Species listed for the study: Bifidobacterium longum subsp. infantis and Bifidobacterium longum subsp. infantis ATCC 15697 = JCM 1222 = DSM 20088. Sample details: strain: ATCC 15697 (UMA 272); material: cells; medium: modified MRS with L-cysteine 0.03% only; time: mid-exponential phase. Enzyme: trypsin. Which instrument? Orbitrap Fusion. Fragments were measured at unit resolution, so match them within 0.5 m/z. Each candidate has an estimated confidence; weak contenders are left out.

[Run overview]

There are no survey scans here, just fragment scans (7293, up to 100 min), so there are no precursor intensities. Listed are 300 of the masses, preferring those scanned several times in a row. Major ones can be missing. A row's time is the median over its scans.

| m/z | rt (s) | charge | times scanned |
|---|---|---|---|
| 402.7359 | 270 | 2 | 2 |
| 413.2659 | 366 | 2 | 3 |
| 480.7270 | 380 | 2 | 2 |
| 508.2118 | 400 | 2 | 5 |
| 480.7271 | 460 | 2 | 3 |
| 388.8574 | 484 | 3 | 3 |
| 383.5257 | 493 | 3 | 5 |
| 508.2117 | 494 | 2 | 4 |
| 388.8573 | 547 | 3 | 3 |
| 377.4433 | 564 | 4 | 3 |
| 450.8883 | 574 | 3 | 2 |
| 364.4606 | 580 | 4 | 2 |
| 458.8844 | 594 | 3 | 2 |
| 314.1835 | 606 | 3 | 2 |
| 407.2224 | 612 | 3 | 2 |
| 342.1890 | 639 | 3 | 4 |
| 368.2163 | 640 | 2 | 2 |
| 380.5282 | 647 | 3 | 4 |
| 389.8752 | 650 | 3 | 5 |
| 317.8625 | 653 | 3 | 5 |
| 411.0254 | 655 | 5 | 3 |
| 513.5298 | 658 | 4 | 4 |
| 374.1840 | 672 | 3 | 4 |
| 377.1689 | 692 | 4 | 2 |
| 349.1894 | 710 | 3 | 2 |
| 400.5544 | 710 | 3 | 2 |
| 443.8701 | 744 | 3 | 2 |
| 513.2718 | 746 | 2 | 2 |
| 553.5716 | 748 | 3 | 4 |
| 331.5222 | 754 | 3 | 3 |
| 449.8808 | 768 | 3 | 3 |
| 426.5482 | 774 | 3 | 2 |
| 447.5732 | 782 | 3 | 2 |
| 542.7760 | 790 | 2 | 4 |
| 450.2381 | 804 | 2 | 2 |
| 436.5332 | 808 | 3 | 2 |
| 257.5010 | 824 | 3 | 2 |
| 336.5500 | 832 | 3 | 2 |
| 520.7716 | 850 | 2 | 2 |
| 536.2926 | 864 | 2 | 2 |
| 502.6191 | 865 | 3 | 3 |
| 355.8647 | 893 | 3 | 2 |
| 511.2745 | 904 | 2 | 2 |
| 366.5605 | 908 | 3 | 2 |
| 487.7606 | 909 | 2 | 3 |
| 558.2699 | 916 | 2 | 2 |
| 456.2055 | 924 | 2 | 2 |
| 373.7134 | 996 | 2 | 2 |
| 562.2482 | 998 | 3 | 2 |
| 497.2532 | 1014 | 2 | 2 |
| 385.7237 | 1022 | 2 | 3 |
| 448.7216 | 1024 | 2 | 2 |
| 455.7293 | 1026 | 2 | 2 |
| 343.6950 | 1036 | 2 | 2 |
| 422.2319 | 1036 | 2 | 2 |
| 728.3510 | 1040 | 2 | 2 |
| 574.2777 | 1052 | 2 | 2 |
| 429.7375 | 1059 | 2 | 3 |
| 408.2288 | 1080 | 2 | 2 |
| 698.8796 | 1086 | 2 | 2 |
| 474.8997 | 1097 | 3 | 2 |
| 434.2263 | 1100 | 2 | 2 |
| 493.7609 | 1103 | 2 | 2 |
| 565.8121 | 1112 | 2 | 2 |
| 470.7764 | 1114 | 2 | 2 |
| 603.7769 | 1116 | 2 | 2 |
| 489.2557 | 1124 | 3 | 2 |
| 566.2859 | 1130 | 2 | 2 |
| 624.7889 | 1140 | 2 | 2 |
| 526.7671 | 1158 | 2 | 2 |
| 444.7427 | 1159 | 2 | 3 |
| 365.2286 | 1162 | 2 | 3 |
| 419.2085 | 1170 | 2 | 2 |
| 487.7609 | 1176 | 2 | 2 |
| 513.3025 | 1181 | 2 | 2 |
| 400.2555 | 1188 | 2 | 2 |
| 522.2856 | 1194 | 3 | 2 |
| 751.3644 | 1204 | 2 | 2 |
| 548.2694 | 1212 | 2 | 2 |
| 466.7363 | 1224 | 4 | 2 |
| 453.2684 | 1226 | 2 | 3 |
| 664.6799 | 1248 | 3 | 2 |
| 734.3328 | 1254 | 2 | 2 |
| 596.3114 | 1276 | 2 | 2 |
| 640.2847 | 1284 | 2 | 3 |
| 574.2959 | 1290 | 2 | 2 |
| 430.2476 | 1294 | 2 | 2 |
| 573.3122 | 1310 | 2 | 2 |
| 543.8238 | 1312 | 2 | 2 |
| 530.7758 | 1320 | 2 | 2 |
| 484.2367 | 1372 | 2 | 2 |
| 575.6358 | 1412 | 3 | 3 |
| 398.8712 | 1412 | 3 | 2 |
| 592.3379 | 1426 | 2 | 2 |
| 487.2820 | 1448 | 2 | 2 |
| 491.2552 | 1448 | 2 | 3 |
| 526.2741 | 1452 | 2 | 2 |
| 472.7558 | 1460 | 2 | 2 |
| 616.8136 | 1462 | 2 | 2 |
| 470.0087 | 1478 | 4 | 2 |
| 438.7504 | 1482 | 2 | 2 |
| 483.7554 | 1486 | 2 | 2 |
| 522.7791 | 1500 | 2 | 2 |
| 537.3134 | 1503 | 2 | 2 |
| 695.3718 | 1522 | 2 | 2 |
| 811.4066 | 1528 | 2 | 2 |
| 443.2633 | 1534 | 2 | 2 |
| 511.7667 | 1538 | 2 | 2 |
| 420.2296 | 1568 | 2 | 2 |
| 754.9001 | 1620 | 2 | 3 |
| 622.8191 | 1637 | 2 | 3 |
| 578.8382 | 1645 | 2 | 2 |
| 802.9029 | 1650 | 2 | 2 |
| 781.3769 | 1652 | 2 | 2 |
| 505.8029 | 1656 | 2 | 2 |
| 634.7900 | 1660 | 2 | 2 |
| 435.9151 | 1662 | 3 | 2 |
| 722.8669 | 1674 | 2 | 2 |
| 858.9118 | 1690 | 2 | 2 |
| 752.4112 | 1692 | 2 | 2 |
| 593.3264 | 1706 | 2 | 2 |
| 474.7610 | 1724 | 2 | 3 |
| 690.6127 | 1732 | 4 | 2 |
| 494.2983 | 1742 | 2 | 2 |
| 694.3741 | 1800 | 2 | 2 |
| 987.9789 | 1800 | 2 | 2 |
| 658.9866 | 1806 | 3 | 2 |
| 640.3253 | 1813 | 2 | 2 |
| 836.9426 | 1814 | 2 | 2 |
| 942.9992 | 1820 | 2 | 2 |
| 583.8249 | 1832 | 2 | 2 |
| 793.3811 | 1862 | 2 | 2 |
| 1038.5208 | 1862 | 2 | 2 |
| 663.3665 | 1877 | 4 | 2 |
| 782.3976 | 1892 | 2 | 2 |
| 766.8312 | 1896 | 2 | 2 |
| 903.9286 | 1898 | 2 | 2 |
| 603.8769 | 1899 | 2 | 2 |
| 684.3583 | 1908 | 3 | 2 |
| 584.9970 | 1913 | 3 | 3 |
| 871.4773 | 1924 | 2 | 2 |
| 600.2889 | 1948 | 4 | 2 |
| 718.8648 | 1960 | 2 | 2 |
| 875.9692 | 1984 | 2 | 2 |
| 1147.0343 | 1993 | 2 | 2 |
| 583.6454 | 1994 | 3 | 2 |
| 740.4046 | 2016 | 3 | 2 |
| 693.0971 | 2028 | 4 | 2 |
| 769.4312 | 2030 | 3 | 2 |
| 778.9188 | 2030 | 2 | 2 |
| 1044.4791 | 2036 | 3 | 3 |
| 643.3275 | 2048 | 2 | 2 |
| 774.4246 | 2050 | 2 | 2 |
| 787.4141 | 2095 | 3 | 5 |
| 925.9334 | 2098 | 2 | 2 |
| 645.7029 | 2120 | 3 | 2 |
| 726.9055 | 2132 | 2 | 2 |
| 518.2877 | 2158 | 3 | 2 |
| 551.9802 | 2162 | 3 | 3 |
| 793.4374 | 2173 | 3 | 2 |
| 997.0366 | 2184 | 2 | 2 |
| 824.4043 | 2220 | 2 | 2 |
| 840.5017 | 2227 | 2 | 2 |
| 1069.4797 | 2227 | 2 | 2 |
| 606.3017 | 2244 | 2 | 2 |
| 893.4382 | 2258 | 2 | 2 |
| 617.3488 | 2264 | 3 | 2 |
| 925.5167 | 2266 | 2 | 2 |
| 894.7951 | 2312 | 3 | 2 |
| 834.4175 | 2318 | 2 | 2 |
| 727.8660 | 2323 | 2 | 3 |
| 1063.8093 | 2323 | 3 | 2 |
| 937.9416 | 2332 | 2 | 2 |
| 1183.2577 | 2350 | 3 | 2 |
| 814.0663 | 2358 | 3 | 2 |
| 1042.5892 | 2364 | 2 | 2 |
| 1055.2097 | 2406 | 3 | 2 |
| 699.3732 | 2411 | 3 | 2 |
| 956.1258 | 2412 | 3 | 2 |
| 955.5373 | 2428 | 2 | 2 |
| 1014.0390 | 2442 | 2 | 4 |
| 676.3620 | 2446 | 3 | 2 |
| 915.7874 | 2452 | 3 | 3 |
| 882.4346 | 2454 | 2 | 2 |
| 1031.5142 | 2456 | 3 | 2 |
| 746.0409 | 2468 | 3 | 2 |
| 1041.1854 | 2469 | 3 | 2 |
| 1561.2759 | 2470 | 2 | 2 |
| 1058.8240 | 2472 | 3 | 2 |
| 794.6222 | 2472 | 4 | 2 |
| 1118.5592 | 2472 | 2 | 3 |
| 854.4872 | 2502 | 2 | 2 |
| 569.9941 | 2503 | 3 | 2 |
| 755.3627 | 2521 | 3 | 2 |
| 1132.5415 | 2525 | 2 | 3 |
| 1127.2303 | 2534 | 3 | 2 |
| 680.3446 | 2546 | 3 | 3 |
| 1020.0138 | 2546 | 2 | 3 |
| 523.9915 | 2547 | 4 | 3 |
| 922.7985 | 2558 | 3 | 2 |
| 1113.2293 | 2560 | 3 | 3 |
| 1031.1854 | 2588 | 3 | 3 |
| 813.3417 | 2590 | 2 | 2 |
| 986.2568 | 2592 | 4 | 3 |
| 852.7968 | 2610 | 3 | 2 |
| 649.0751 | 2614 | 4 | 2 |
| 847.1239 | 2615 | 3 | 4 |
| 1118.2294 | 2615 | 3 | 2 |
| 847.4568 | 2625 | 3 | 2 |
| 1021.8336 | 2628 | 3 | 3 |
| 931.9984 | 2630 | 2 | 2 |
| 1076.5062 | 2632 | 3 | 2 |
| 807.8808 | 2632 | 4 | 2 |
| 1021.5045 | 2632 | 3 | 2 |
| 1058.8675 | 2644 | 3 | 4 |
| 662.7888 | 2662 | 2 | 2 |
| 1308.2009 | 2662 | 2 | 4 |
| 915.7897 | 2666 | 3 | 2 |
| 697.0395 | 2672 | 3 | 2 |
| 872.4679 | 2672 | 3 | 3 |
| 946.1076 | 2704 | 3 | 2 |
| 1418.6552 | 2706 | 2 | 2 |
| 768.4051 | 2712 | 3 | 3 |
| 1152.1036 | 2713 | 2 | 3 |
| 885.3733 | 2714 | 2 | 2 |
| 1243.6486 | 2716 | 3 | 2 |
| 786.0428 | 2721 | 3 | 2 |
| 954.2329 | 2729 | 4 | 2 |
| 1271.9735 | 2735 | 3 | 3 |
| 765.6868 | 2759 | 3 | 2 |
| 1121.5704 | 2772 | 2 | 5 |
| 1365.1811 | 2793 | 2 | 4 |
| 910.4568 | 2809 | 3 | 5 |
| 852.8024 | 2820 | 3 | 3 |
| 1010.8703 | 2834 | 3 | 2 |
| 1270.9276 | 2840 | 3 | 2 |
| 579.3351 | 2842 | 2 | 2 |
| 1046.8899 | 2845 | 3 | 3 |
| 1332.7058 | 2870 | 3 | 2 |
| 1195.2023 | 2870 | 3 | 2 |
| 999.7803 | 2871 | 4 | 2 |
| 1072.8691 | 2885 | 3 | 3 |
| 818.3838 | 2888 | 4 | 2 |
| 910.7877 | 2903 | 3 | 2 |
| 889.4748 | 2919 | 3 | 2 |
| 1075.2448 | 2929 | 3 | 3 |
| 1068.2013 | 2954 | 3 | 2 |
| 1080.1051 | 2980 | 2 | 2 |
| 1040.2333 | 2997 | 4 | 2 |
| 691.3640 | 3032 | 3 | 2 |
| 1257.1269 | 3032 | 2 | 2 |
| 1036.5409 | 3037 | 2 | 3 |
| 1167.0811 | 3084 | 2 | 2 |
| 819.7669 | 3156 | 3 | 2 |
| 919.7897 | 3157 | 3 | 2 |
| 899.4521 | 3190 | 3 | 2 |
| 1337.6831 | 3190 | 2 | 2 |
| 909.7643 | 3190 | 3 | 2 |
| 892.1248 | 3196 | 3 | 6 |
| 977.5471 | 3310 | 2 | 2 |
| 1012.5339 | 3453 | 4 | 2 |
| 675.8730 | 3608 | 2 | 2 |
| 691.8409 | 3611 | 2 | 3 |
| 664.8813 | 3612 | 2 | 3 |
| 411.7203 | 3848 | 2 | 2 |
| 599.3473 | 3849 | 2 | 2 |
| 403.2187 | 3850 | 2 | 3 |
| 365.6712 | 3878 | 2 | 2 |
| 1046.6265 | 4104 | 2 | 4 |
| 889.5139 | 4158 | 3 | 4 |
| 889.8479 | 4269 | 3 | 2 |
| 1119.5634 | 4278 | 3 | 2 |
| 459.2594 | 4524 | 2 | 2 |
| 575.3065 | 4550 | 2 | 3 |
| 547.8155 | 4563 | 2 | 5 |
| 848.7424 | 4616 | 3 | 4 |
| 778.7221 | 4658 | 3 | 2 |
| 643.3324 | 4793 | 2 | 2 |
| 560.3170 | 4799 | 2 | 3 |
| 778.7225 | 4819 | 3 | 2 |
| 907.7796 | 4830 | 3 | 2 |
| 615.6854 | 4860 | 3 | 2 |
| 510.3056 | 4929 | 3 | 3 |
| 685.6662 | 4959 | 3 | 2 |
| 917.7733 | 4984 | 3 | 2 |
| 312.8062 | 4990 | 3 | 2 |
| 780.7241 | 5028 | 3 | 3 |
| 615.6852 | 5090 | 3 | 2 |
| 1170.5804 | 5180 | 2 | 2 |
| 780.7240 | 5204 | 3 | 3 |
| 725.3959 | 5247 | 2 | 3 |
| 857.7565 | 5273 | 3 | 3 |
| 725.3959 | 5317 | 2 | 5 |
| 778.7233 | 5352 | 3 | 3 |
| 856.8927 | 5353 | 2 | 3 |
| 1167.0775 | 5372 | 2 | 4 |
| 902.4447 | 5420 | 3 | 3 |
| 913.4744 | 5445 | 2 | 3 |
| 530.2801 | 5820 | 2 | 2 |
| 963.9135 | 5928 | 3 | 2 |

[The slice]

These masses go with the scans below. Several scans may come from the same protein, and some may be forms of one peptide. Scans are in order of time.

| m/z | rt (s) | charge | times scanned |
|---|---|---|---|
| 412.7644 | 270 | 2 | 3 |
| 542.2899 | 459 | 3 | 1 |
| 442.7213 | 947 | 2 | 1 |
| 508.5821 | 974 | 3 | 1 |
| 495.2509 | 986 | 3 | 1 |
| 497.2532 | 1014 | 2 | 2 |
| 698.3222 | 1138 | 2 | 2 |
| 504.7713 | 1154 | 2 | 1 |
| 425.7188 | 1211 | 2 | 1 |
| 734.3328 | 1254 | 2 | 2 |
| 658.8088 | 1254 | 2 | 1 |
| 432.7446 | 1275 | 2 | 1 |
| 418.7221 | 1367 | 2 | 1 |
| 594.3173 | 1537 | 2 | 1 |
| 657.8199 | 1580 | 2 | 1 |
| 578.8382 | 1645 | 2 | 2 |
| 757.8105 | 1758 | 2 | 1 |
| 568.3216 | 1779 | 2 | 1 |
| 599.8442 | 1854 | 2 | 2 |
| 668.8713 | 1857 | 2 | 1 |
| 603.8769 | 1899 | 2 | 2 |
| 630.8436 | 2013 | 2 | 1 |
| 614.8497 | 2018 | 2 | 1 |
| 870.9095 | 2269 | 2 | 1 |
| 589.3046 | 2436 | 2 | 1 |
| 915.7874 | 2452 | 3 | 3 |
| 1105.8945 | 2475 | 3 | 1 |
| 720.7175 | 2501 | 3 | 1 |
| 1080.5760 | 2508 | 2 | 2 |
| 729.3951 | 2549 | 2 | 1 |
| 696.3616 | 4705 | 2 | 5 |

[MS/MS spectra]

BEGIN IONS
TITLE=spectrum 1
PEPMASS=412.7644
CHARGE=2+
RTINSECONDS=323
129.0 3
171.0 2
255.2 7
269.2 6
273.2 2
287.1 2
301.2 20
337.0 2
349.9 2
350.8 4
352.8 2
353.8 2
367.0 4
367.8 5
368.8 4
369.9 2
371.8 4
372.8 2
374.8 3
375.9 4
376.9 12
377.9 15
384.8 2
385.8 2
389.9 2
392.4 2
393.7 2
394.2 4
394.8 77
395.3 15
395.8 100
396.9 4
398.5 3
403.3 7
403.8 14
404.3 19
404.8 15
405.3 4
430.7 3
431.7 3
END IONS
What it could be: not identified

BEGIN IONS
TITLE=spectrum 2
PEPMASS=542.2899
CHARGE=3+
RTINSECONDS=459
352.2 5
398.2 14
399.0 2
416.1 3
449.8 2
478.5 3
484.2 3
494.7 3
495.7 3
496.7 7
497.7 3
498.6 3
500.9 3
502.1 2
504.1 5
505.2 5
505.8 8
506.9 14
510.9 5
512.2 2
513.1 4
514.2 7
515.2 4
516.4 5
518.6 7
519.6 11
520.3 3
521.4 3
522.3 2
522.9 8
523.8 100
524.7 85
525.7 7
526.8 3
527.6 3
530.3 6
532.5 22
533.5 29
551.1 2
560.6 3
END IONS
What it could be: unknown

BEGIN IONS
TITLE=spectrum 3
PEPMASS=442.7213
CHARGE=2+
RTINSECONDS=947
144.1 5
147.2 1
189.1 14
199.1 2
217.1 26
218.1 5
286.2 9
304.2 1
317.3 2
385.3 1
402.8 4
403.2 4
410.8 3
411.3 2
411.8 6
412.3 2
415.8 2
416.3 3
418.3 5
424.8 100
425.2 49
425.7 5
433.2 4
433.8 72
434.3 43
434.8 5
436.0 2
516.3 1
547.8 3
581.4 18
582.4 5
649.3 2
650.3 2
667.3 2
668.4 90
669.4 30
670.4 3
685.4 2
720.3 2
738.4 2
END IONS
What it could be:
1) DTSYTVAK - 0.99
Fragment annotation: 147.2 [y1], 189.1 [a2], 199.1 [b2-H2O], 217.1 [b2], 286.2 [b3-H2O], 304.2 [b3], 317.3 [y3], 418.3 [y4], 433.8 [p-H2O^2], 581.4 [y5], 582.4 [y5 M+1], 649.3 [b6-H2O], 667.3 [b6], 668.4 [y6], 669.4 [y6 M+1], 720.3 [b7-H2O], 738.4 [b7]

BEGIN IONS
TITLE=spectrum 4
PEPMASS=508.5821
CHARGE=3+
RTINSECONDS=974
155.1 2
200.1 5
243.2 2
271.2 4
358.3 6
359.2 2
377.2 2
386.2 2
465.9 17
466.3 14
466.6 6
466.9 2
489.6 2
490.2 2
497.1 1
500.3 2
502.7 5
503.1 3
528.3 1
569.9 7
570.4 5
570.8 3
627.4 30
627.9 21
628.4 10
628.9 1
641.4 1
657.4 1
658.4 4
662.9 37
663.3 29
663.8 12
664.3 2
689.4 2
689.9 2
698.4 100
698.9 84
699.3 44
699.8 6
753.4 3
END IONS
What it could be:
1) GAAADGTVYDAEGAKK - 0.90
Fragment annotation: 200.1 [b3], 271.2 [b4], 465.9 [y14^3], 502.7 [p-H2O^3], 569.9 [y11^2], 627.4 [y12^2], 662.9 [y13^2], 698.4 [y14^2]

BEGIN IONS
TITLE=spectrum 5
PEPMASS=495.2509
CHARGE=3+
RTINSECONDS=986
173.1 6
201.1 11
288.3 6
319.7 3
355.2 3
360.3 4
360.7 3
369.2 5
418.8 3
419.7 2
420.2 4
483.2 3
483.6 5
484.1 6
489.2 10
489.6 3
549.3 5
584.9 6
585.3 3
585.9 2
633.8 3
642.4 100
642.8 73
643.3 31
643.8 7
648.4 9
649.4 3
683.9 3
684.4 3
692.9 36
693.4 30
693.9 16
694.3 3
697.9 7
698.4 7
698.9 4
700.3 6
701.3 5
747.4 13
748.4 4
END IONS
What it could be:
1) VTDANHVVVEGTDK - 0.99
Fragment annotation: 173.1 [a2], 201.1 [b2], 288.3 [a3], 319.7 [b6^2], 418.8 [b8^2], 420.2 [y4], 489.2 [p-H2O^3], 584.9 [y11^2], 642.4 [y12^2], 648.4 [y6], 649.4 [y6 M+1], 692.9 [y13^2], 747.4 [y7], 748.4 [y7 M+1]

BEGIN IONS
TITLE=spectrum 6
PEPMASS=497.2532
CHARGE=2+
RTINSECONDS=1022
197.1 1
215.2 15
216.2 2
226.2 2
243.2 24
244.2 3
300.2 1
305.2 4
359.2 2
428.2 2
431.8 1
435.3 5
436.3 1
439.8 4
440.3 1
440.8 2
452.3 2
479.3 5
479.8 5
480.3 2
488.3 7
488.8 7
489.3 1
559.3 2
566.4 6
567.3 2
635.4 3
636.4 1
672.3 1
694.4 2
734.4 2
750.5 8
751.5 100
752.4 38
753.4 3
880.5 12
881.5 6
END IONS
What it could be:
1) IEGQNFSAK - 0.99
Fragment annotation: 215.2 [a2], 243.2 [b2], 305.2 [y3], 428.2 [b4], 435.3 [y4-NH3], 436.3 [y4-NH3 M+1], 488.3 [p-H2O^2], 566.4 [y5], 567.3 [y5 M+1], 694.4 [y6], 751.5 [y7], 752.4 [y7 M+1], 880.5 [y8], 881.5 [y8 M+1]

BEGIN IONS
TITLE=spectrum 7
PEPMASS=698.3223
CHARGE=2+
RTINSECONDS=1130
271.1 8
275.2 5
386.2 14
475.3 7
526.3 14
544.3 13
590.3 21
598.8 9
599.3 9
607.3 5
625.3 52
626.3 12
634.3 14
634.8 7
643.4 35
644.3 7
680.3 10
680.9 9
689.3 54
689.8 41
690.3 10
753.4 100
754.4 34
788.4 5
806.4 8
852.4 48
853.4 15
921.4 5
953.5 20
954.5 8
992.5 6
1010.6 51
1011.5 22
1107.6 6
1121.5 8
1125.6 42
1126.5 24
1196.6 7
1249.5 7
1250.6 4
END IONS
Relative to scan 4, this peptide measures about 128.09 Da lighter. Recurring here: that scan's b4. Shifted by that mass, divided by the ion's charge: scan 4's y13^2 to 598.8 (y12^2 here), y14^2 to 634.3 (y13^2 here).
What it could be:
1) GAAADGTVYDAEGAK - 0.99
Fragment annotation: 271.1 [b4], 275.2 [y3], 386.2 [b5], 475.3 [y5], 526.3 [b7-H2O], 544.3 [b7], 590.3 [y6], 598.8 [y12^2], 625.3 [b8-H2O or y13-H2O^2], 634.3 [y13^2], 643.4 [b8], 644.3 [b8 M+1], 689.3 [p-H2O^2], 753.4 [y7], 754.4 [y7 M+1], 788.4 [b9-H2O], 806.4 [b9], 852.4 [y8], 853.4 [y8 M+1], 921.4 [b10], 953.5 [y9], 954.5 [y9 M+1], 1010.6 [y10], 1011.5 [y10 M+1], 1107.6 [y11-H2O], 1121.5 [b12], 1125.6 [y11], 1126.5 [y11 M+1], 1196.6 [y12], 1249.5 [b14]

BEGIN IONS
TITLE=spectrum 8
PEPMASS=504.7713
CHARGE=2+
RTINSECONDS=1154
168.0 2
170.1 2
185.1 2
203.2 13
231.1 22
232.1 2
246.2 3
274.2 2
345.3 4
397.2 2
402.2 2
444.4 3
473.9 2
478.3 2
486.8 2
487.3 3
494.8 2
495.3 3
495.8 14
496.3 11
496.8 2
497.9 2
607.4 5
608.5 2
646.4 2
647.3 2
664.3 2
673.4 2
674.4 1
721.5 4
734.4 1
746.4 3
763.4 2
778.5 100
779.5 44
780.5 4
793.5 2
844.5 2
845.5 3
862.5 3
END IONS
What it could be:
1) TEGNYVVVK - 0.99
Fragment annotation: 203.2 [a2], 231.1 [b2], 246.2 [y2], 345.3 [y3], 402.2 [b4], 444.4 [y4], 495.8 [p-H2O^2], 607.4 [y5], 608.5 [y5 M+1], 647.3 [b6-NH3], 664.3 [b6], 721.5 [y6], 746.4 [b7-NH3], 763.4 [b7], 778.5 [y7], 779.5 [y7 M+1], 844.5 [b8-H2O], 845.5 [b8-NH3], 862.5 [b8]

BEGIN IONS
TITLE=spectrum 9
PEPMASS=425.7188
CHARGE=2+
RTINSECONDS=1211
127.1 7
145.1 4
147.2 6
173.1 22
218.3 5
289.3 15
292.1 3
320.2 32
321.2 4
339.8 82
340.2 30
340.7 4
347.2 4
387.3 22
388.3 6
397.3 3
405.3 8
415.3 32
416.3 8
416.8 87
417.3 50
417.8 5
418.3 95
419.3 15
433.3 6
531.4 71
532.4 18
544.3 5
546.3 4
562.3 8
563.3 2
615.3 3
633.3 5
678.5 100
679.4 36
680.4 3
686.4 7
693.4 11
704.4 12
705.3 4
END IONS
What it could be:
1) GDFIEAAK - 0.99
Fragment annotation: 145.1 [a2], 147.2 [y1], 173.1 [b2], 218.3 [y2], 289.3 [y3], 292.1 [a3], 320.2 [b3], 339.8 [y6^2], 397.3 [y7^2], 405.3 [a4], 415.3 [b4-H2O], 416.3 [b4-H2O M+1], 416.8 [p-H2O^2], 418.3 [y4], 419.3 [y4 M+1], 433.3 [b4], 531.4 [y5], 532.4 [y5 M+1], 544.3 [b5-H2O], 562.3 [b5], 563.3 [b5 M+1], 615.3 [b6-H2O], 633.3 [b6], 678.5 [y6], 679.4 [y6 M+1], 686.4 [b7-H2O], 704.4 [b7], 705.3 [b7 M+1]

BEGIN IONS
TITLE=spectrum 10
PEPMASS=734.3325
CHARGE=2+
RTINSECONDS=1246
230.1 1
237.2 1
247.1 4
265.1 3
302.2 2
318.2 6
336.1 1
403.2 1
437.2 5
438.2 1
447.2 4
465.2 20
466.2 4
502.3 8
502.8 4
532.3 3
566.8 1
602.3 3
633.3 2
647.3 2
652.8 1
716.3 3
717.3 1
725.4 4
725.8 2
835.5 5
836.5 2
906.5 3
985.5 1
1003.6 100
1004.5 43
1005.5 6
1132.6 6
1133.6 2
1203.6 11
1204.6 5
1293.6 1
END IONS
What it could be:
1) YTAEPATSDELDR - 0.99
Fragment annotation: 237.2 [a2], 247.1 [b2-H2O], 265.1 [b2], 318.2 [b3-H2O], 403.2 [y3], 437.2 [a4], 447.2 [b4-H2O], 465.2 [b4], 466.2 [b4 M+1], 502.3 [y9^2], 532.3 [y4], 602.3 [y11^2], 633.3 [b6], 647.3 [y5], 725.4 [p-H2O^2], 835.5 [y7], 836.5 [y7 M+1], 906.5 [y8], 985.5 [y9-H2O], 1003.6 [y9], 1004.5 [y9 M+1], 1132.6 [y10], 1133.6 [y10 M+1], 1203.6 [y11], 1204.6 [y11 M+1], 1293.6 [b12]

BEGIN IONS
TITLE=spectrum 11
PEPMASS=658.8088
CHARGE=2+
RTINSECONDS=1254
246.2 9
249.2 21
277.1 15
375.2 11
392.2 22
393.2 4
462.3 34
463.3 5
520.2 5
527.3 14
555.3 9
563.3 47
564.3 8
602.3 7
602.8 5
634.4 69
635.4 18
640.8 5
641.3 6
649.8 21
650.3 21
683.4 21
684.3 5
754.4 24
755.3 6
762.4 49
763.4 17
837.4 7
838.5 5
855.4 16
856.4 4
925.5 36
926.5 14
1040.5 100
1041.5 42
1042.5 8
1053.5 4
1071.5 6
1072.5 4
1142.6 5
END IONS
What it could be:
1) LYDYQATSEAR - 0.99
Fragment annotation: 246.2 [y2], 249.2 [a2], 277.1 [b2], 375.2 [y3], 392.2 [b3], 393.2 [b3 M+1], 462.3 [y4], 527.3 [a4], 555.3 [b4], 563.3 [y5], 564.3 [y5 M+1], 602.3 [y10^2], 634.4 [y6], 635.4 [y6 M+1], 649.8 [p-H2O^2], 683.4 [b5], 684.3 [b5 M+1], 754.4 [b6], 755.3 [b6 M+1], 762.4 [y7], 763.4 [y7 M+1], 837.4 [b7-H2O], 855.4 [b7], 856.4 [b7 M+1], 925.5 [y8], 926.5 [y8 M+1], 1040.5 [y9], 1041.5 [y9 M+1], 1053.5 [b9-H2O], 1071.5 [b9], 1072.5 [b9 M+1], 1142.6 [b10]

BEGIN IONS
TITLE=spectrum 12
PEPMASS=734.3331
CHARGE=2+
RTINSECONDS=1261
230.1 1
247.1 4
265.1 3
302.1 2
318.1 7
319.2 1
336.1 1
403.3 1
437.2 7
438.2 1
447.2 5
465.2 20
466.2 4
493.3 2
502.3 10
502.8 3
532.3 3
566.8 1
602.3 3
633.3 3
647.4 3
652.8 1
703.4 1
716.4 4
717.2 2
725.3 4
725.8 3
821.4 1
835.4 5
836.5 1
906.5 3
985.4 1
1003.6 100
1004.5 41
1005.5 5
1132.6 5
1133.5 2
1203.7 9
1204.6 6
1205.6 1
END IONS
Same precursor as scan 10 and at about the same time. Shared peaks include that scan's y5, y7, y8, y9, y9^2, y10, y11 and y11^2.
What it could be:
1) YTAEPATSDELDR - 0.99
Fragment annotation: 247.1 [b2-H2O], 265.1 [b2], 318.1 [b3-H2O], 403.3 [y3], 437.2 [a4], 447.2 [b4-H2O], 465.2 [b4], 466.2 [b4 M+1], 502.3 [y9^2], 532.3 [y4], 602.3 [y11^2], 633.3 [b6], 647.4 [y5], 725.3 [p-H2O^2], 821.4 [b8], 835.4 [y7], 836.5 [y7 M+1], 906.5 [y8], 1003.6 [y9], 1004.5 [y9 M+1], 1132.6 [y10], 1133.5 [y10 M+1], 1203.7 [y11], 1204.6 [y11 M+1]

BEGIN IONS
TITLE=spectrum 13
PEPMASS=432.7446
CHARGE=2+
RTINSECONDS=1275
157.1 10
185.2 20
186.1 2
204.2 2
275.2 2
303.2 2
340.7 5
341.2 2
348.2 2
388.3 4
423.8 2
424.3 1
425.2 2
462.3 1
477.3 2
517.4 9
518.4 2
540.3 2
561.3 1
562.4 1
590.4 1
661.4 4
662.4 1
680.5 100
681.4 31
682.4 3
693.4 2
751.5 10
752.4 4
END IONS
What it could be:
1) LAYEIAGK - 0.99
Fragment annotation: 157.1 [a2], 185.2 [b2], 204.2 [y2], 275.2 [y3], 340.7 [y6^2], 348.2 [b3], 388.3 [y4], 423.8 [p-H2O^2], 477.3 [b4], 517.4 [y5], 518.4 [y5 M+1], 590.4 [b5], 661.4 [b6], 680.5 [y6], 681.4 [y6 M+1], 751.5 [y7], 752.4 [y7 M+1]

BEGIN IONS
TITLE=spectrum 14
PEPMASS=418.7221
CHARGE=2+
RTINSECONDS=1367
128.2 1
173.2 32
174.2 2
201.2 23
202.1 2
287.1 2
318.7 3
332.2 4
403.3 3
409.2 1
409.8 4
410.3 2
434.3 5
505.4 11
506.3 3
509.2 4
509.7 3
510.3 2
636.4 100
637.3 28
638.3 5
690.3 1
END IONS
What it could be:
1) SIMAGMVK - 0.99
Fragment annotation: 173.2 [a2], 201.2 [b2], 318.7 [y6^2], 332.2 [b3], 403.3 [b4], 409.8 [p-H2O^2], 434.3 [y4], 505.4 [y5], 506.3 [y5 M+1], 636.4 [y6], 637.3 [y6 M+1], 690.3 [b7]

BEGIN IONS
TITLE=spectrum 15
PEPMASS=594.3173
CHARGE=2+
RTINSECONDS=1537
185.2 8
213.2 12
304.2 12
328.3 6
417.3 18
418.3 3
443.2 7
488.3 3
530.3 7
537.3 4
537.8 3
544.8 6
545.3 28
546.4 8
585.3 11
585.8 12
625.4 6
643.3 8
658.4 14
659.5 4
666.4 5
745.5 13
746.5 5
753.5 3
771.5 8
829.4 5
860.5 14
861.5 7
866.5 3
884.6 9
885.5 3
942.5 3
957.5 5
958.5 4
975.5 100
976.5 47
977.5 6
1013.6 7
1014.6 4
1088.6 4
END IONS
What it could be:
1) VLDDSIQLER - 0.99
Fragment annotation: 185.2 [a2], 213.2 [b2], 304.2 [y2], 328.3 [b3], 417.3 [y3], 418.3 [y3 M+1], 443.2 [b4], 488.3 [y8^2], 530.3 [b5], 544.8 [y9^2], 545.3 [y4], 546.4 [y4 M+1], 585.3 [p-H2O^2], 625.4 [b6-H2O], 643.3 [b6], 658.4 [y5], 659.5 [y5 M+1], 745.5 [y6], 746.5 [y6 M+1], 753.5 [b7-H2O], 771.5 [b7], 860.5 [y7], 861.5 [y7 M+1], 866.5 [b8-H2O], 884.6 [b8], 885.5 [b8 M+1], 957.5 [y8-H2O], 975.5 [y8], 976.5 [y8 M+1], 1013.6 [b9], 1014.6 [b9 M+1], 1088.6 [y9]

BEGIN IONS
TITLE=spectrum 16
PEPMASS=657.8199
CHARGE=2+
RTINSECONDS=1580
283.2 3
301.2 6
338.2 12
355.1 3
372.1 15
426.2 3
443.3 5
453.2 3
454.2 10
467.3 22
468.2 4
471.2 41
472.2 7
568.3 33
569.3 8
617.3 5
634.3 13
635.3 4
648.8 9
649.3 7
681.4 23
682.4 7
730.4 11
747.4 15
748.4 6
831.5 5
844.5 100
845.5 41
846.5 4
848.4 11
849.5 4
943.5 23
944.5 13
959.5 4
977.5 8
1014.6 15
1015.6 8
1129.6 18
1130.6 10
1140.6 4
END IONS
What it could be:
1) NADAVYLTEYR - 0.99
Fragment annotation: 283.2 [b3-H2O], 301.2 [b3], 338.2 [y2], 355.1 [b4-NH3], 372.1 [b4], 443.3 [a5], 453.2 [b5-H2O], 454.2 [b5-NH3], 467.3 [y3], 468.2 [y3 M+1], 471.2 [b5], 472.2 [b5 M+1], 568.3 [y4], 569.3 [y4 M+1], 617.3 [b6-NH3], 634.3 [b6], 635.3 [b6 M+1], 648.8 [p-H2O^2], 681.4 [y5], 682.4 [y5 M+1], 730.4 [b7-NH3], 747.4 [b7], 748.4 [b7 M+1], 831.5 [b8-NH3], 844.5 [y6], 845.5 [y6 M+1], 848.4 [b8], 849.5 [b8 M+1], 943.5 [y7], 944.5 [y7 M+1], 959.5 [b9-H2O], 977.5 [b9], 1014.6 [y8], 1015.6 [y8 M+1], 1129.6 [y9], 1130.6 [y9 M+1], 1140.6 [b10]

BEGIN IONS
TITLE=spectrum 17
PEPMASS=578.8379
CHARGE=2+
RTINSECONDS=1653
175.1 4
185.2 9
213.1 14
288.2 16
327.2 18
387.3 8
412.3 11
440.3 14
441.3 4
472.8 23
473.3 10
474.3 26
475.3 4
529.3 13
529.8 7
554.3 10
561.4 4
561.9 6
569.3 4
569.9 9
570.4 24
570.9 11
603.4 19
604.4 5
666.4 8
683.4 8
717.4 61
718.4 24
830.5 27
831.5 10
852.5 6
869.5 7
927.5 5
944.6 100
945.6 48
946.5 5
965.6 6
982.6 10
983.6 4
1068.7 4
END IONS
What it could be:
1) VLNLNESVIR - 0.99
Fragment annotation: 175.1 [y1], 185.2 [a2], 213.1 [b2], 288.2 [y2], 327.2 [b3], 387.3 [y3], 412.3 [a4], 440.3 [b4], 441.3 [b4 M+1], 472.8 [y8^2], 474.3 [y4], 475.3 [y4 M+1], 529.3 [y9^2], 554.3 [b5], 569.9 [p-H2O^2], 603.4 [y5], 604.4 [y5 M+1], 666.4 [b6-NH3], 683.4 [b6], 717.4 [y6], 718.4 [y6 M+1], 830.5 [y7], 831.5 [y7 M+1], 852.5 [b8-NH3], 869.5 [b8], 927.5 [y8-NH3], 944.6 [y8], 945.6 [y8 M+1], 965.6 [b9-NH3], 982.6 [b9], 983.6 [b9 M+1]

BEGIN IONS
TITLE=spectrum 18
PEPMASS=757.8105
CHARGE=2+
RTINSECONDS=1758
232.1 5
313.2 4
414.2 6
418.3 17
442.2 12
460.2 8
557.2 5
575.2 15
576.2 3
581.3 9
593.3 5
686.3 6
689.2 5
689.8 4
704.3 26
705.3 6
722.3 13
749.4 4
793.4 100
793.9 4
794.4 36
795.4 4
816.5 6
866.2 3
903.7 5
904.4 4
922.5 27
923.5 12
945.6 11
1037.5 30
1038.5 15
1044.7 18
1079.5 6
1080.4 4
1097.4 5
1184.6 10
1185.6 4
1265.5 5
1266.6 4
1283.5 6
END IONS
What it could be:
1) EGGSFDEPDYWGR - 0.99
Fragment annotation: 232.1 [y2], 313.2 [b4-H2O], 418.3 [y3], 460.2 [b5-H2O], 575.2 [b6-H2O], 576.2 [b6-H2O M+1], 581.3 [y4], 593.3 [b6], 704.3 [b7-H2O], 722.3 [b7], 793.4 [y6], 904.4 [y7-H2O], 922.5 [y7], 923.5 [y7 M+1], 1037.5 [y8], 1038.5 [y8 M+1], 1079.5 [b10-H2O], 1080.4 [b10-H2O M+1], 1097.4 [b10], 1184.6 [y9], 1185.6 [y9 M+1], 1265.5 [b11-H2O], 1266.6 [b11-H2O M+1], 1283.5 [b11]

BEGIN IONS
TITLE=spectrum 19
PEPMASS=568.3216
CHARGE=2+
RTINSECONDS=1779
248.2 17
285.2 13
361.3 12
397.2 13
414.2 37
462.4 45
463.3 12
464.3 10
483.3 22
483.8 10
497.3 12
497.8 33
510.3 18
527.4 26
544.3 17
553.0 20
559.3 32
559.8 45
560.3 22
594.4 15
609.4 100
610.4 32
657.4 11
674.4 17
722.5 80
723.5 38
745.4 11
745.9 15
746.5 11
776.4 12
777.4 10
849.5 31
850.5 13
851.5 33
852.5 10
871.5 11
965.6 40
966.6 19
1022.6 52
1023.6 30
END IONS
What it could be:
1) IGNELFTITK - 0.99
Fragment annotation: 248.2 [y2], 285.2 [b3], 361.3 [y3], 397.2 [b4-NH3], 414.2 [b4], 462.4 [y4], 463.3 [y4 M+1], 483.3 [y8^2], 510.3 [b5-NH3], 527.4 [b5], 559.3 [p-H2O^2], 609.4 [y5], 610.4 [y5 M+1], 657.4 [b6-NH3], 674.4 [b6], 722.5 [y6], 723.5 [y6 M+1], 851.5 [y7], 852.5 [y7 M+1], 871.5 [b8-NH3], 965.6 [y8], 966.6 [y8 M+1], 1022.6 [y9], 1023.6 [y9 M+1]

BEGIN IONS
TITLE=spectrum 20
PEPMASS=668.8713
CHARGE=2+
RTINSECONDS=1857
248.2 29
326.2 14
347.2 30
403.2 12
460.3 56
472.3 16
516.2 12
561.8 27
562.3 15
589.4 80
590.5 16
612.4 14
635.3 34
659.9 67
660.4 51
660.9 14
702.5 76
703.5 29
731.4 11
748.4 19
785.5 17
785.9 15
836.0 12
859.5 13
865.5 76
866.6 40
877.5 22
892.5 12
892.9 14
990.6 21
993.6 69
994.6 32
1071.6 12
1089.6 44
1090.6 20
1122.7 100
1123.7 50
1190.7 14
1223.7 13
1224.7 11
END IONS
What it could be:
1) LTEQYLELVTK - 0.99
Fragment annotation: 248.2 [y2], 326.2 [b3-H2O], 347.2 [y3], 460.3 [y4], 472.3 [b4], 561.8 [y9^2], 589.4 [y5], 590.5 [y5 M+1], 612.4 [y10^2], 635.3 [b5], 659.9 [p-H2O^2], 702.5 [y6], 703.5 [y6 M+1], 731.4 [b6-NH3], 748.4 [b6], 859.5 [b7-H2O], 865.5 [y7], 866.6 [y7 M+1], 877.5 [b7], 990.6 [b8], 993.6 [y8], 994.6 [y8 M+1], 1071.6 [b9-H2O], 1089.6 [b9], 1090.6 [b9 M+1], 1122.7 [y9], 1123.7 [y9 M+1], 1190.7 [b10], 1223.7 [y10], 1224.7 [y10 M+1]

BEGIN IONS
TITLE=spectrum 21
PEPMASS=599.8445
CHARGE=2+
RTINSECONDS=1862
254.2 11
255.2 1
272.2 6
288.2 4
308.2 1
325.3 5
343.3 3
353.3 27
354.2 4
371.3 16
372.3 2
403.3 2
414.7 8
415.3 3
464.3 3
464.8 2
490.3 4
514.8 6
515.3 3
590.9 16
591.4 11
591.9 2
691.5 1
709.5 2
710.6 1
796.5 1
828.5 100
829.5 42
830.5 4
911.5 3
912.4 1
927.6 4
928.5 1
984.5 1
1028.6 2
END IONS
What it could be:
1) GLTVPQISDLR - 0.99
Fragment annotation: 254.2 [b3-H2O], 272.2 [b3], 288.2 [y2], 343.3 [a4], 353.3 [b4-H2O], 371.3 [b4], 372.3 [b4 M+1], 403.3 [y3], 414.7 [y7^2], 464.3 [y8^2], 490.3 [y4], 514.8 [y9^2], 590.9 [p-H2O^2], 691.5 [b7-H2O], 709.5 [b7], 710.6 [b7 M+1], 796.5 [b8], 828.5 [y7], 829.5 [y7 M+1], 911.5 [b9], 912.4 [b9 M+1], 927.6 [y8], 928.5 [y8 M+1], 1028.6 [y9]

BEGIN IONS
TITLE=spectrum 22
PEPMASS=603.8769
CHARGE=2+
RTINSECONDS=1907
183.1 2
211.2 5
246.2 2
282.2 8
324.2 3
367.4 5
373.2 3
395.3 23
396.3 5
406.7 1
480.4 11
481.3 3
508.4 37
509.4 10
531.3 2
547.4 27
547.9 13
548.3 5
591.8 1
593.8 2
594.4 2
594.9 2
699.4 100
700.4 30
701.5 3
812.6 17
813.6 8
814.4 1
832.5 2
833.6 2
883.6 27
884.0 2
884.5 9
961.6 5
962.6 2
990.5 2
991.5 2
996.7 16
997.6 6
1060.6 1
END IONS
What it could be:
1) LPIAIPAGVEVK - 0.99
Fragment annotation: 211.2 [b2], 324.2 [b3], 367.4 [a4], 395.3 [b4], 396.3 [b4 M+1], 480.4 [a5], 508.4 [b5], 509.4 [b5 M+1], 531.3 [y5], 547.4 [y11^2], 699.4 [y7], 700.4 [y7 M+1], 812.6 [y8], 813.6 [y8 M+1], 883.6 [y9], 961.6 [b10], 962.6 [b10 M+1], 996.7 [y10], 997.6 [y10 M+1], 1060.6 [b11]

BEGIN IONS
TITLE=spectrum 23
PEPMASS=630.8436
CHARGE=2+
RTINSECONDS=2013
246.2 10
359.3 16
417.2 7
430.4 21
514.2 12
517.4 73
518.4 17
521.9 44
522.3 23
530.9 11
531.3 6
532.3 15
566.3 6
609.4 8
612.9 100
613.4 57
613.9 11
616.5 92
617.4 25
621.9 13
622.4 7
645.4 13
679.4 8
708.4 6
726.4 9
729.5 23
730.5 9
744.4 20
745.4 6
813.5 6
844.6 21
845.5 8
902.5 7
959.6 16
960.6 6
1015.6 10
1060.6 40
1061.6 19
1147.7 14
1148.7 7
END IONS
What it could be:
1) ISTDDIVSALAR - 0.99
Fragment annotation: 246.2 [y2], 359.3 [y3], 417.2 [b4], 430.4 [y4], 514.2 [b5-H2O], 517.4 [y5], 518.4 [y5 M+1], 521.9 [y10-H2O^2], 530.9 [y10^2], 532.3 [b5], 616.5 [y6], 617.4 [y6 M+1], 621.9 [p-H2O^2], 645.4 [b6], 726.4 [b7-H2O], 729.5 [y7], 730.5 [y7 M+1], 744.4 [b7], 745.4 [b7 M+1], 813.5 [b8-H2O], 844.6 [y8], 845.5 [y8 M+1], 902.5 [b9], 959.6 [y9], 960.6 [y9 M+1], 1015.6 [b10], 1060.6 [y10], 1061.6 [y10 M+1], 1147.7 [y11], 1148.7 [y11 M+1]

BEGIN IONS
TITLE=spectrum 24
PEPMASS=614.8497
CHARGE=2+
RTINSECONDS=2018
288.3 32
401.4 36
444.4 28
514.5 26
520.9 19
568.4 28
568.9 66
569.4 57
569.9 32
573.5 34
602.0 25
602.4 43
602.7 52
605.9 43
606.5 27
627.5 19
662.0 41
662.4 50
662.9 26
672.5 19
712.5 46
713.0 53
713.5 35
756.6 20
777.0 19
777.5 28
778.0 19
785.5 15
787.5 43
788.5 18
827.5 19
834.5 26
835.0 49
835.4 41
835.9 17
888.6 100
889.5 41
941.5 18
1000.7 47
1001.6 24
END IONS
What it could be:
1) GLGLTDVEGVLR - 0.99
Fragment annotation: 288.3 [y2], 444.4 [y4], 520.9 [y10-H2O^2], 573.5 [y5], 605.9 [p-H2O^2], 672.5 [y6], 785.5 [b8], 787.5 [y7], 788.5 [y7 M+1], 888.6 [y8], 889.5 [y8 M+1], 941.5 [b10], 1001.6 [y9]

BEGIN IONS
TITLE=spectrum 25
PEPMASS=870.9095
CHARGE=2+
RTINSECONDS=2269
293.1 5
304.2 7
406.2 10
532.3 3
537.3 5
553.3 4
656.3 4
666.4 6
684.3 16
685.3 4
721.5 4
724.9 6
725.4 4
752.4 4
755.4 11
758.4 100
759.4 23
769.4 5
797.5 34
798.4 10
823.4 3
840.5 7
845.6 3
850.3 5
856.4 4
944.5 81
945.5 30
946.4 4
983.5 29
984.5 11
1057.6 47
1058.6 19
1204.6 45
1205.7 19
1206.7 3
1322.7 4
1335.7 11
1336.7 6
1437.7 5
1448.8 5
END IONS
What it could be:
1) YELMFIADPELDER - 0.99
Fragment annotation: 293.1 [b2], 304.2 [y2], 406.2 [b3], 532.3 [y4], 537.3 [b4], 656.3 [a5], 666.4 [b5-H2O], 684.3 [b5], 685.3 [b5 M+1], 724.9 [y12^2], 758.4 [y6], 759.4 [y6 M+1], 769.4 [a6], 797.5 [b6], 798.4 [b6 M+1], 840.5 [a7], 856.4 [y7-NH3], 944.5 [y8], 945.5 [y8 M+1], 983.5 [b8], 984.5 [b8 M+1], 1057.6 [y9], 1058.6 [y9 M+1], 1204.6 [y10], 1205.7 [y10 M+1], 1322.7 [b11], 1335.7 [y11], 1336.7 [y11 M+1], 1437.7 [b12], 1448.8 [y12]

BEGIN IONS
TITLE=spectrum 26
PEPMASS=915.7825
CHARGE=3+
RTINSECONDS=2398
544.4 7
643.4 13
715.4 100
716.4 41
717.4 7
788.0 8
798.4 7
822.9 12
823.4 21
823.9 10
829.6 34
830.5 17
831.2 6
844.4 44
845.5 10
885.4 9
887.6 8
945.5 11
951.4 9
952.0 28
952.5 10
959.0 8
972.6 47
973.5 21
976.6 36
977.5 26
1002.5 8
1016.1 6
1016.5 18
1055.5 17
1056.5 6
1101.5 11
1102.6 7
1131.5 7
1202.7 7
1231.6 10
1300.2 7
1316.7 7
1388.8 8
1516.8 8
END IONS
What it could be:
1) LGIPYVWFPATAAEGAEGAEPAGDEVK - 0.90
Fragment annotation: 544.4 [b5], 643.4 [b6], 715.4 [y7], 716.4 [y7 M+1], 823.4 [b16^2], 829.6 [b7], 830.5 [b7 M+1], 844.4 [y8], 845.5 [y8 M+1], 885.4 [y19^2], 887.6 [b17^2], 951.4 [b19^2], 959.0 [y20^2], 972.6 [y10], 973.5 [y10 M+1], 976.6 [b8], 977.5 [b8 M+1], 1016.1 [b20^2], 1055.5 [b21-H2O^2 or b9-H2O], 1101.5 [y11 or y22^2], 1231.6 [y24^2], 1300.2 [b26^2], 1516.8 [b14]

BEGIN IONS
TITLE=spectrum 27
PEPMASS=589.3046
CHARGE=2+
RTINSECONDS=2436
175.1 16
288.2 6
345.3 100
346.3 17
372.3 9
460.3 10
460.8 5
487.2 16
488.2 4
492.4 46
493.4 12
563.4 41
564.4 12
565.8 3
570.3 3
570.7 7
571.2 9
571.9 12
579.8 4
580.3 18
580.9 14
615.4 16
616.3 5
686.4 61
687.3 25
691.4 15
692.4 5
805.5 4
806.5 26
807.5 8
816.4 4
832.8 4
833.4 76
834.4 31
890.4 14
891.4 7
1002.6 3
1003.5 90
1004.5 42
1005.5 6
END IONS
What it could be:
1) [Gln->pyro-Glu]-QFLDQAFGIR - 0.99
Fragment annotation: 175.1 [y1], 288.2 [y2], 345.3 [y3], 372.3 [b3], 460.3 [y8^2], 487.2 [b4], 488.2 [b4 M+1], 492.4 [y4], 493.4 [y4 M+1], 563.4 [y5], 564.4 [y5 M+1], 580.3 [p-H2O^2], 615.4 [b5], 616.3 [b5 M+1], 686.4 [b6], 687.3 [b6 M+1], 691.4 [y6], 692.4 [y6 M+1], 805.5 [a7], 806.5 [y7], 807.5 [y7 M+1], 816.4 [b7-NH3], 833.4 [b7], 834.4 [b7 M+1], 890.4 [b8], 891.4 [b8 M+1], 1003.5 [b9], 1004.5 [b9 M+1]

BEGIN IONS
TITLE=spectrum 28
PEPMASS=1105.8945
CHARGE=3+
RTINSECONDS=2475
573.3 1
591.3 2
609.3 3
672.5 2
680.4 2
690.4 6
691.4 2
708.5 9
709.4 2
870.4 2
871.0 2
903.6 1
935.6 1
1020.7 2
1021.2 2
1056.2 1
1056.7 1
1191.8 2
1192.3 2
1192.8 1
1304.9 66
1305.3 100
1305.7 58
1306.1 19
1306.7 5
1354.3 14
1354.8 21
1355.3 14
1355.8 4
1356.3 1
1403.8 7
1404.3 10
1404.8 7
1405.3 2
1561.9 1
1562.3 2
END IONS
What it could be:
1) GSDSYVVPEGITAAVEGNEIVLTAADDLRPTR - 0.90
Fragment annotation: 591.3 [b6-H2O], 609.3 [b6], 690.4 [b7-H2O], 691.4 [b7-H2O M+1], 708.5 [b7], 709.4 [b7 M+1], 1191.8 [y23^2], 1304.9 [y25^2], 1354.3 [y26^2], 1403.8 [y27^2]

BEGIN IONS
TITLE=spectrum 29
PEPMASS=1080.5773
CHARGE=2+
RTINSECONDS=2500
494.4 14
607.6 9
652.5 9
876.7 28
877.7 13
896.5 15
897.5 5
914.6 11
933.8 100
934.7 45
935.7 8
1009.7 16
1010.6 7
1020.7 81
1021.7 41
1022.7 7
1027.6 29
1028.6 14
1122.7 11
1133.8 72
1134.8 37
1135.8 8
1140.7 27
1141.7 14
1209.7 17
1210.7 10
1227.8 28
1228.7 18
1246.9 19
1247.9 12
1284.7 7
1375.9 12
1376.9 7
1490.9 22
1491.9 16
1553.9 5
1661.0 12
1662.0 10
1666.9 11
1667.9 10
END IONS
What it could be:
1) EAGIEGLDEILSGPTAITFVK - 0.99
Fragment annotation: 494.4 [y4], 607.6 [y5], 652.5 [b7-H2O], 876.7 [y8], 877.7 [y8 M+1], 896.5 [b9-H2O], 914.6 [b9], 933.8 [y9], 934.7 [y9 M+1], 1009.7 [b10-H2O], 1020.7 [y10], 1021.7 [y10 M+1], 1027.6 [b10], 1028.6 [b10 M+1], 1122.7 [b11-H2O], 1133.8 [y11], 1134.8 [y11 M+1], 1140.7 [b11], 1141.7 [b11 M+1], 1209.7 [b12-H2O], 1210.7 [b12-H2O M+1], 1227.8 [b12], 1228.7 [b12 M+1], 1246.9 [y12], 1247.9 [y12 M+1], 1284.7 [b13], 1375.9 [y13], 1376.9 [y13 M+1], 1490.9 [y14], 1491.9 [y14 M+1], 1553.9 [b16], 1661.0 [y16], 1662.0 [y16 M+1], 1666.9 [b17], 1667.9 [b17 M+1]

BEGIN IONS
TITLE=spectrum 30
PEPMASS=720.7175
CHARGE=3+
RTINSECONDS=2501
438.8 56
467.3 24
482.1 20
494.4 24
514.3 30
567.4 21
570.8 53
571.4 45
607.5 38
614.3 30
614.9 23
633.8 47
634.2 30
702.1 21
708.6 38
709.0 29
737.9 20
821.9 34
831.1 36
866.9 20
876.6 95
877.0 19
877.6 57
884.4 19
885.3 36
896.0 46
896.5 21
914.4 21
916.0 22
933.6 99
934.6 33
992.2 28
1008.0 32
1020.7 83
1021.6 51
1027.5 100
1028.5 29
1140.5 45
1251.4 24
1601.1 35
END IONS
Same neutral mass as scan 29, in a different charge state and at about the same time. Shared peaks include that scan's b9, b10, b11, y4, y5, y8, y9 and y10.
What it could be:
1) EAGIEGLDEILSGPTAITFVK - 0.90
Fragment annotation: 438.8 [y8^2], 467.3 [y9^2], 494.4 [y4], 514.3 [b10^2], 567.4 [y11^2], 570.8 [b11^2], 607.5 [y5], 614.3 [b12^2], 633.8 [b13-H2O^2], 831.1 [y16^2], 876.6 [y8], 884.4 [b18^2], 896.0 [y17^2], 896.5 [b9-H2O], 914.4 [b9], 933.6 [y9], 934.6 [y9 M+1], 1020.7 [y10], 1021.6 [y10 M+1], 1027.5 [b10], 1028.5 [b10 M+1], 1140.5 [b11]

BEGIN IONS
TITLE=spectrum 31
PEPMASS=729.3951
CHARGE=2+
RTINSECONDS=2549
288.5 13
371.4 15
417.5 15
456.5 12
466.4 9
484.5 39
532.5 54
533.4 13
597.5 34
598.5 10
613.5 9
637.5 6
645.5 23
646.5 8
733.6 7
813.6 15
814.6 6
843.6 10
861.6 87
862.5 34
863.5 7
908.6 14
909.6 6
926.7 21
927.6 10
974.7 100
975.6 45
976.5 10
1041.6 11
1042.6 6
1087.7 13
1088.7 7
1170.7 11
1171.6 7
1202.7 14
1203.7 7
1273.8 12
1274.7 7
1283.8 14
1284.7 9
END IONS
What it could be:
1) ALADIIESLDELR - 0.99
Fragment annotation: 288.5 [y2], 371.4 [b4], 417.5 [y3], 456.5 [a5], 466.4 [b5-H2O], 484.5 [b5], 532.5 [y4], 533.4 [y4 M+1], 597.5 [b6], 598.5 [b6 M+1], 637.5 [y11^2], 645.5 [y5], 646.5 [y5 M+1], 813.6 [b8], 814.6 [b8 M+1], 843.6 [y7-H2O], 861.6 [y7], 862.5 [y7 M+1], 908.6 [b9-H2O], 909.6 [b9-H2O M+1], 926.7 [b9], 927.6 [b9 M+1], 974.7 [y8], 975.6 [y8 M+1], 1041.6 [b10], 1042.6 [b10 M+1], 1087.7 [y9], 1088.7 [y9 M+1], 1170.7 [b11], 1171.6 [b11 M+1], 1202.7 [y10], 1203.7 [y10 M+1], 1273.8 [y11], 1274.7 [y11 M+1], 1283.8 [b12], 1284.7 [b12 M+1]

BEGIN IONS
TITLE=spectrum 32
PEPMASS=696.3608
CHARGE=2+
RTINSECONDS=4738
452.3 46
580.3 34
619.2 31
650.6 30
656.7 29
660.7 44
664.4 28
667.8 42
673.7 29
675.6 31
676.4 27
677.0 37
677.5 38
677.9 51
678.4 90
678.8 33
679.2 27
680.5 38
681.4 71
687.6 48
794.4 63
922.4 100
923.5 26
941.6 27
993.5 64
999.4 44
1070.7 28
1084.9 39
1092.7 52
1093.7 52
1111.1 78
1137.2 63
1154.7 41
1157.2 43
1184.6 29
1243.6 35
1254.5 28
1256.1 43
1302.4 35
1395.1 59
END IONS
What it could be:
1) EAVVAQLTEEFR - 0.99
Fragment annotation: 452.3 [b5-H2O], 580.3 [y4], 664.4 [y5-NH3], 681.4 [y5], 687.6 [p-H2O^2], 794.4 [y6], 922.4 [y7], 941.6 [b9], 993.5 [y8], 1070.7 [b10], 1092.7 [y9]

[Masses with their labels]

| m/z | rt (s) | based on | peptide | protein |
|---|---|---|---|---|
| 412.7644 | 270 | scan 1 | not assigned | - |
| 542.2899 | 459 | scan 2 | not assigned | - |
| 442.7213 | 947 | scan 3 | DTSYTVAK | rplJ |
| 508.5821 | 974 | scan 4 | GAAADGTVYDAEGAKK | rplJ |
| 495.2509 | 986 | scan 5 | VTDANHVVVEGTDK | rplF |
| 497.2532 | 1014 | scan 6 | IEGQNFSAK | rplF |
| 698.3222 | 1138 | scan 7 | GAAADGTVYDAEGAK | rplJ |
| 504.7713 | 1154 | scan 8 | TEGNYVVVK | rpsF |
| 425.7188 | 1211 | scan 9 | GDFIEAAK | rplJ |
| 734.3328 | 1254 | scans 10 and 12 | YTAEPATSDELDR | rpsF |
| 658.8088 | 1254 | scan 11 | LYDYQATSEAR | atpH |
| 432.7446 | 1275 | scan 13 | LAYEIAGK | rpsF |
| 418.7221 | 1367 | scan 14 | SIMAGMVK | rplF |
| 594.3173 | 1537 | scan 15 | VLDDSIQLER | atpH |
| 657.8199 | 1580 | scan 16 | NADAVYLTEYR | rplJ |
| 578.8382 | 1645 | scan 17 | VLNLNESVIR | rpsF |
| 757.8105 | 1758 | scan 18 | EGGSFDEPDYWGR | rpsF |
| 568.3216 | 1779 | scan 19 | IGNELFTITK | atpH |
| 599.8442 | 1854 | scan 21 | GLTVPQISDLR | rplJ |
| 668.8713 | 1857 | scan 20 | LTEQYLELVTK | rpsF |
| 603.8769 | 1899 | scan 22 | LPIAIPAGVEVK | rplF |
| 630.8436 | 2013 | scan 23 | ISTDDIVSALAR | aroC |
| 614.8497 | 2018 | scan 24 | GLGLTDVEGVLR | hisS |
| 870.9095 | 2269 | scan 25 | YELMFIADPELDER | rpsF |
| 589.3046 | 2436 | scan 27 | [Gln->pyro-Glu]-QFLDQAFGIR | aroC |
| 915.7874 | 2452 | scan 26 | LGIPYVWFPATAAEGAEGAEPAGDEVK | hisS |
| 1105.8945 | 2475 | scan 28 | GSDSYVVPEGITAAVEGNEIVLTAADDLRPTR | rplF |
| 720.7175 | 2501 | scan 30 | EAGIEGLDEILSGPTAITFVK | rplJ |
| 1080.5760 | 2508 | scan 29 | EAGIEGLDEILSGPTAITFVK | rplJ |
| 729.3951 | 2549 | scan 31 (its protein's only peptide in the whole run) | ALADIIESLDELR | orn (rests on one peptide) |
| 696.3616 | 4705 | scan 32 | EAVVAQLTEEFR | rplJ |

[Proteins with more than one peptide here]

- Scans 3, 4, 7, 9, 16, 21, 29, 30 and 32: 8 peptides of Large ribosomal subunit protein uL10 (rplJ, B7GNG9). These scans cover residues 7-40, 46-53, 63-91 and 107-122 of its 173 residues.
- Scans 5, 6, 14, 22 and 28: 5 peptides of Large ribosomal subunit protein uL6 (rplF, B7GNC5). These scans cover residues 8-28, 32-63, 71-78 and 126-139 of its 179 residues.
- Scans 8, 10, 12, 13, 17, 18, 20 and 25: 7 peptides of Small ribosomal subunit protein bS6 (rpsF, Q8G756). These scans cover residues 7-20, 25-48 and 51-90 of its 97 residues.
- Scans 11, 15 and 19: 3 peptides of ATP synthase subunit delta (atpH, B7GTZ0). These scans cover residues 31-50 and 142-152 of its 278 residues.
- Scans 23 and 27: 2 peptides of Chorismate synthase (aroC, B7GS97). These scans cover residues 28-39 and 152-161 of its 395 residues.
- Scans 24 and 26: 2 peptides of Histidine--tRNA ligase (hisS, B7GPS9). These scans cover residues 185-196 and 412-438 of its 466 residues.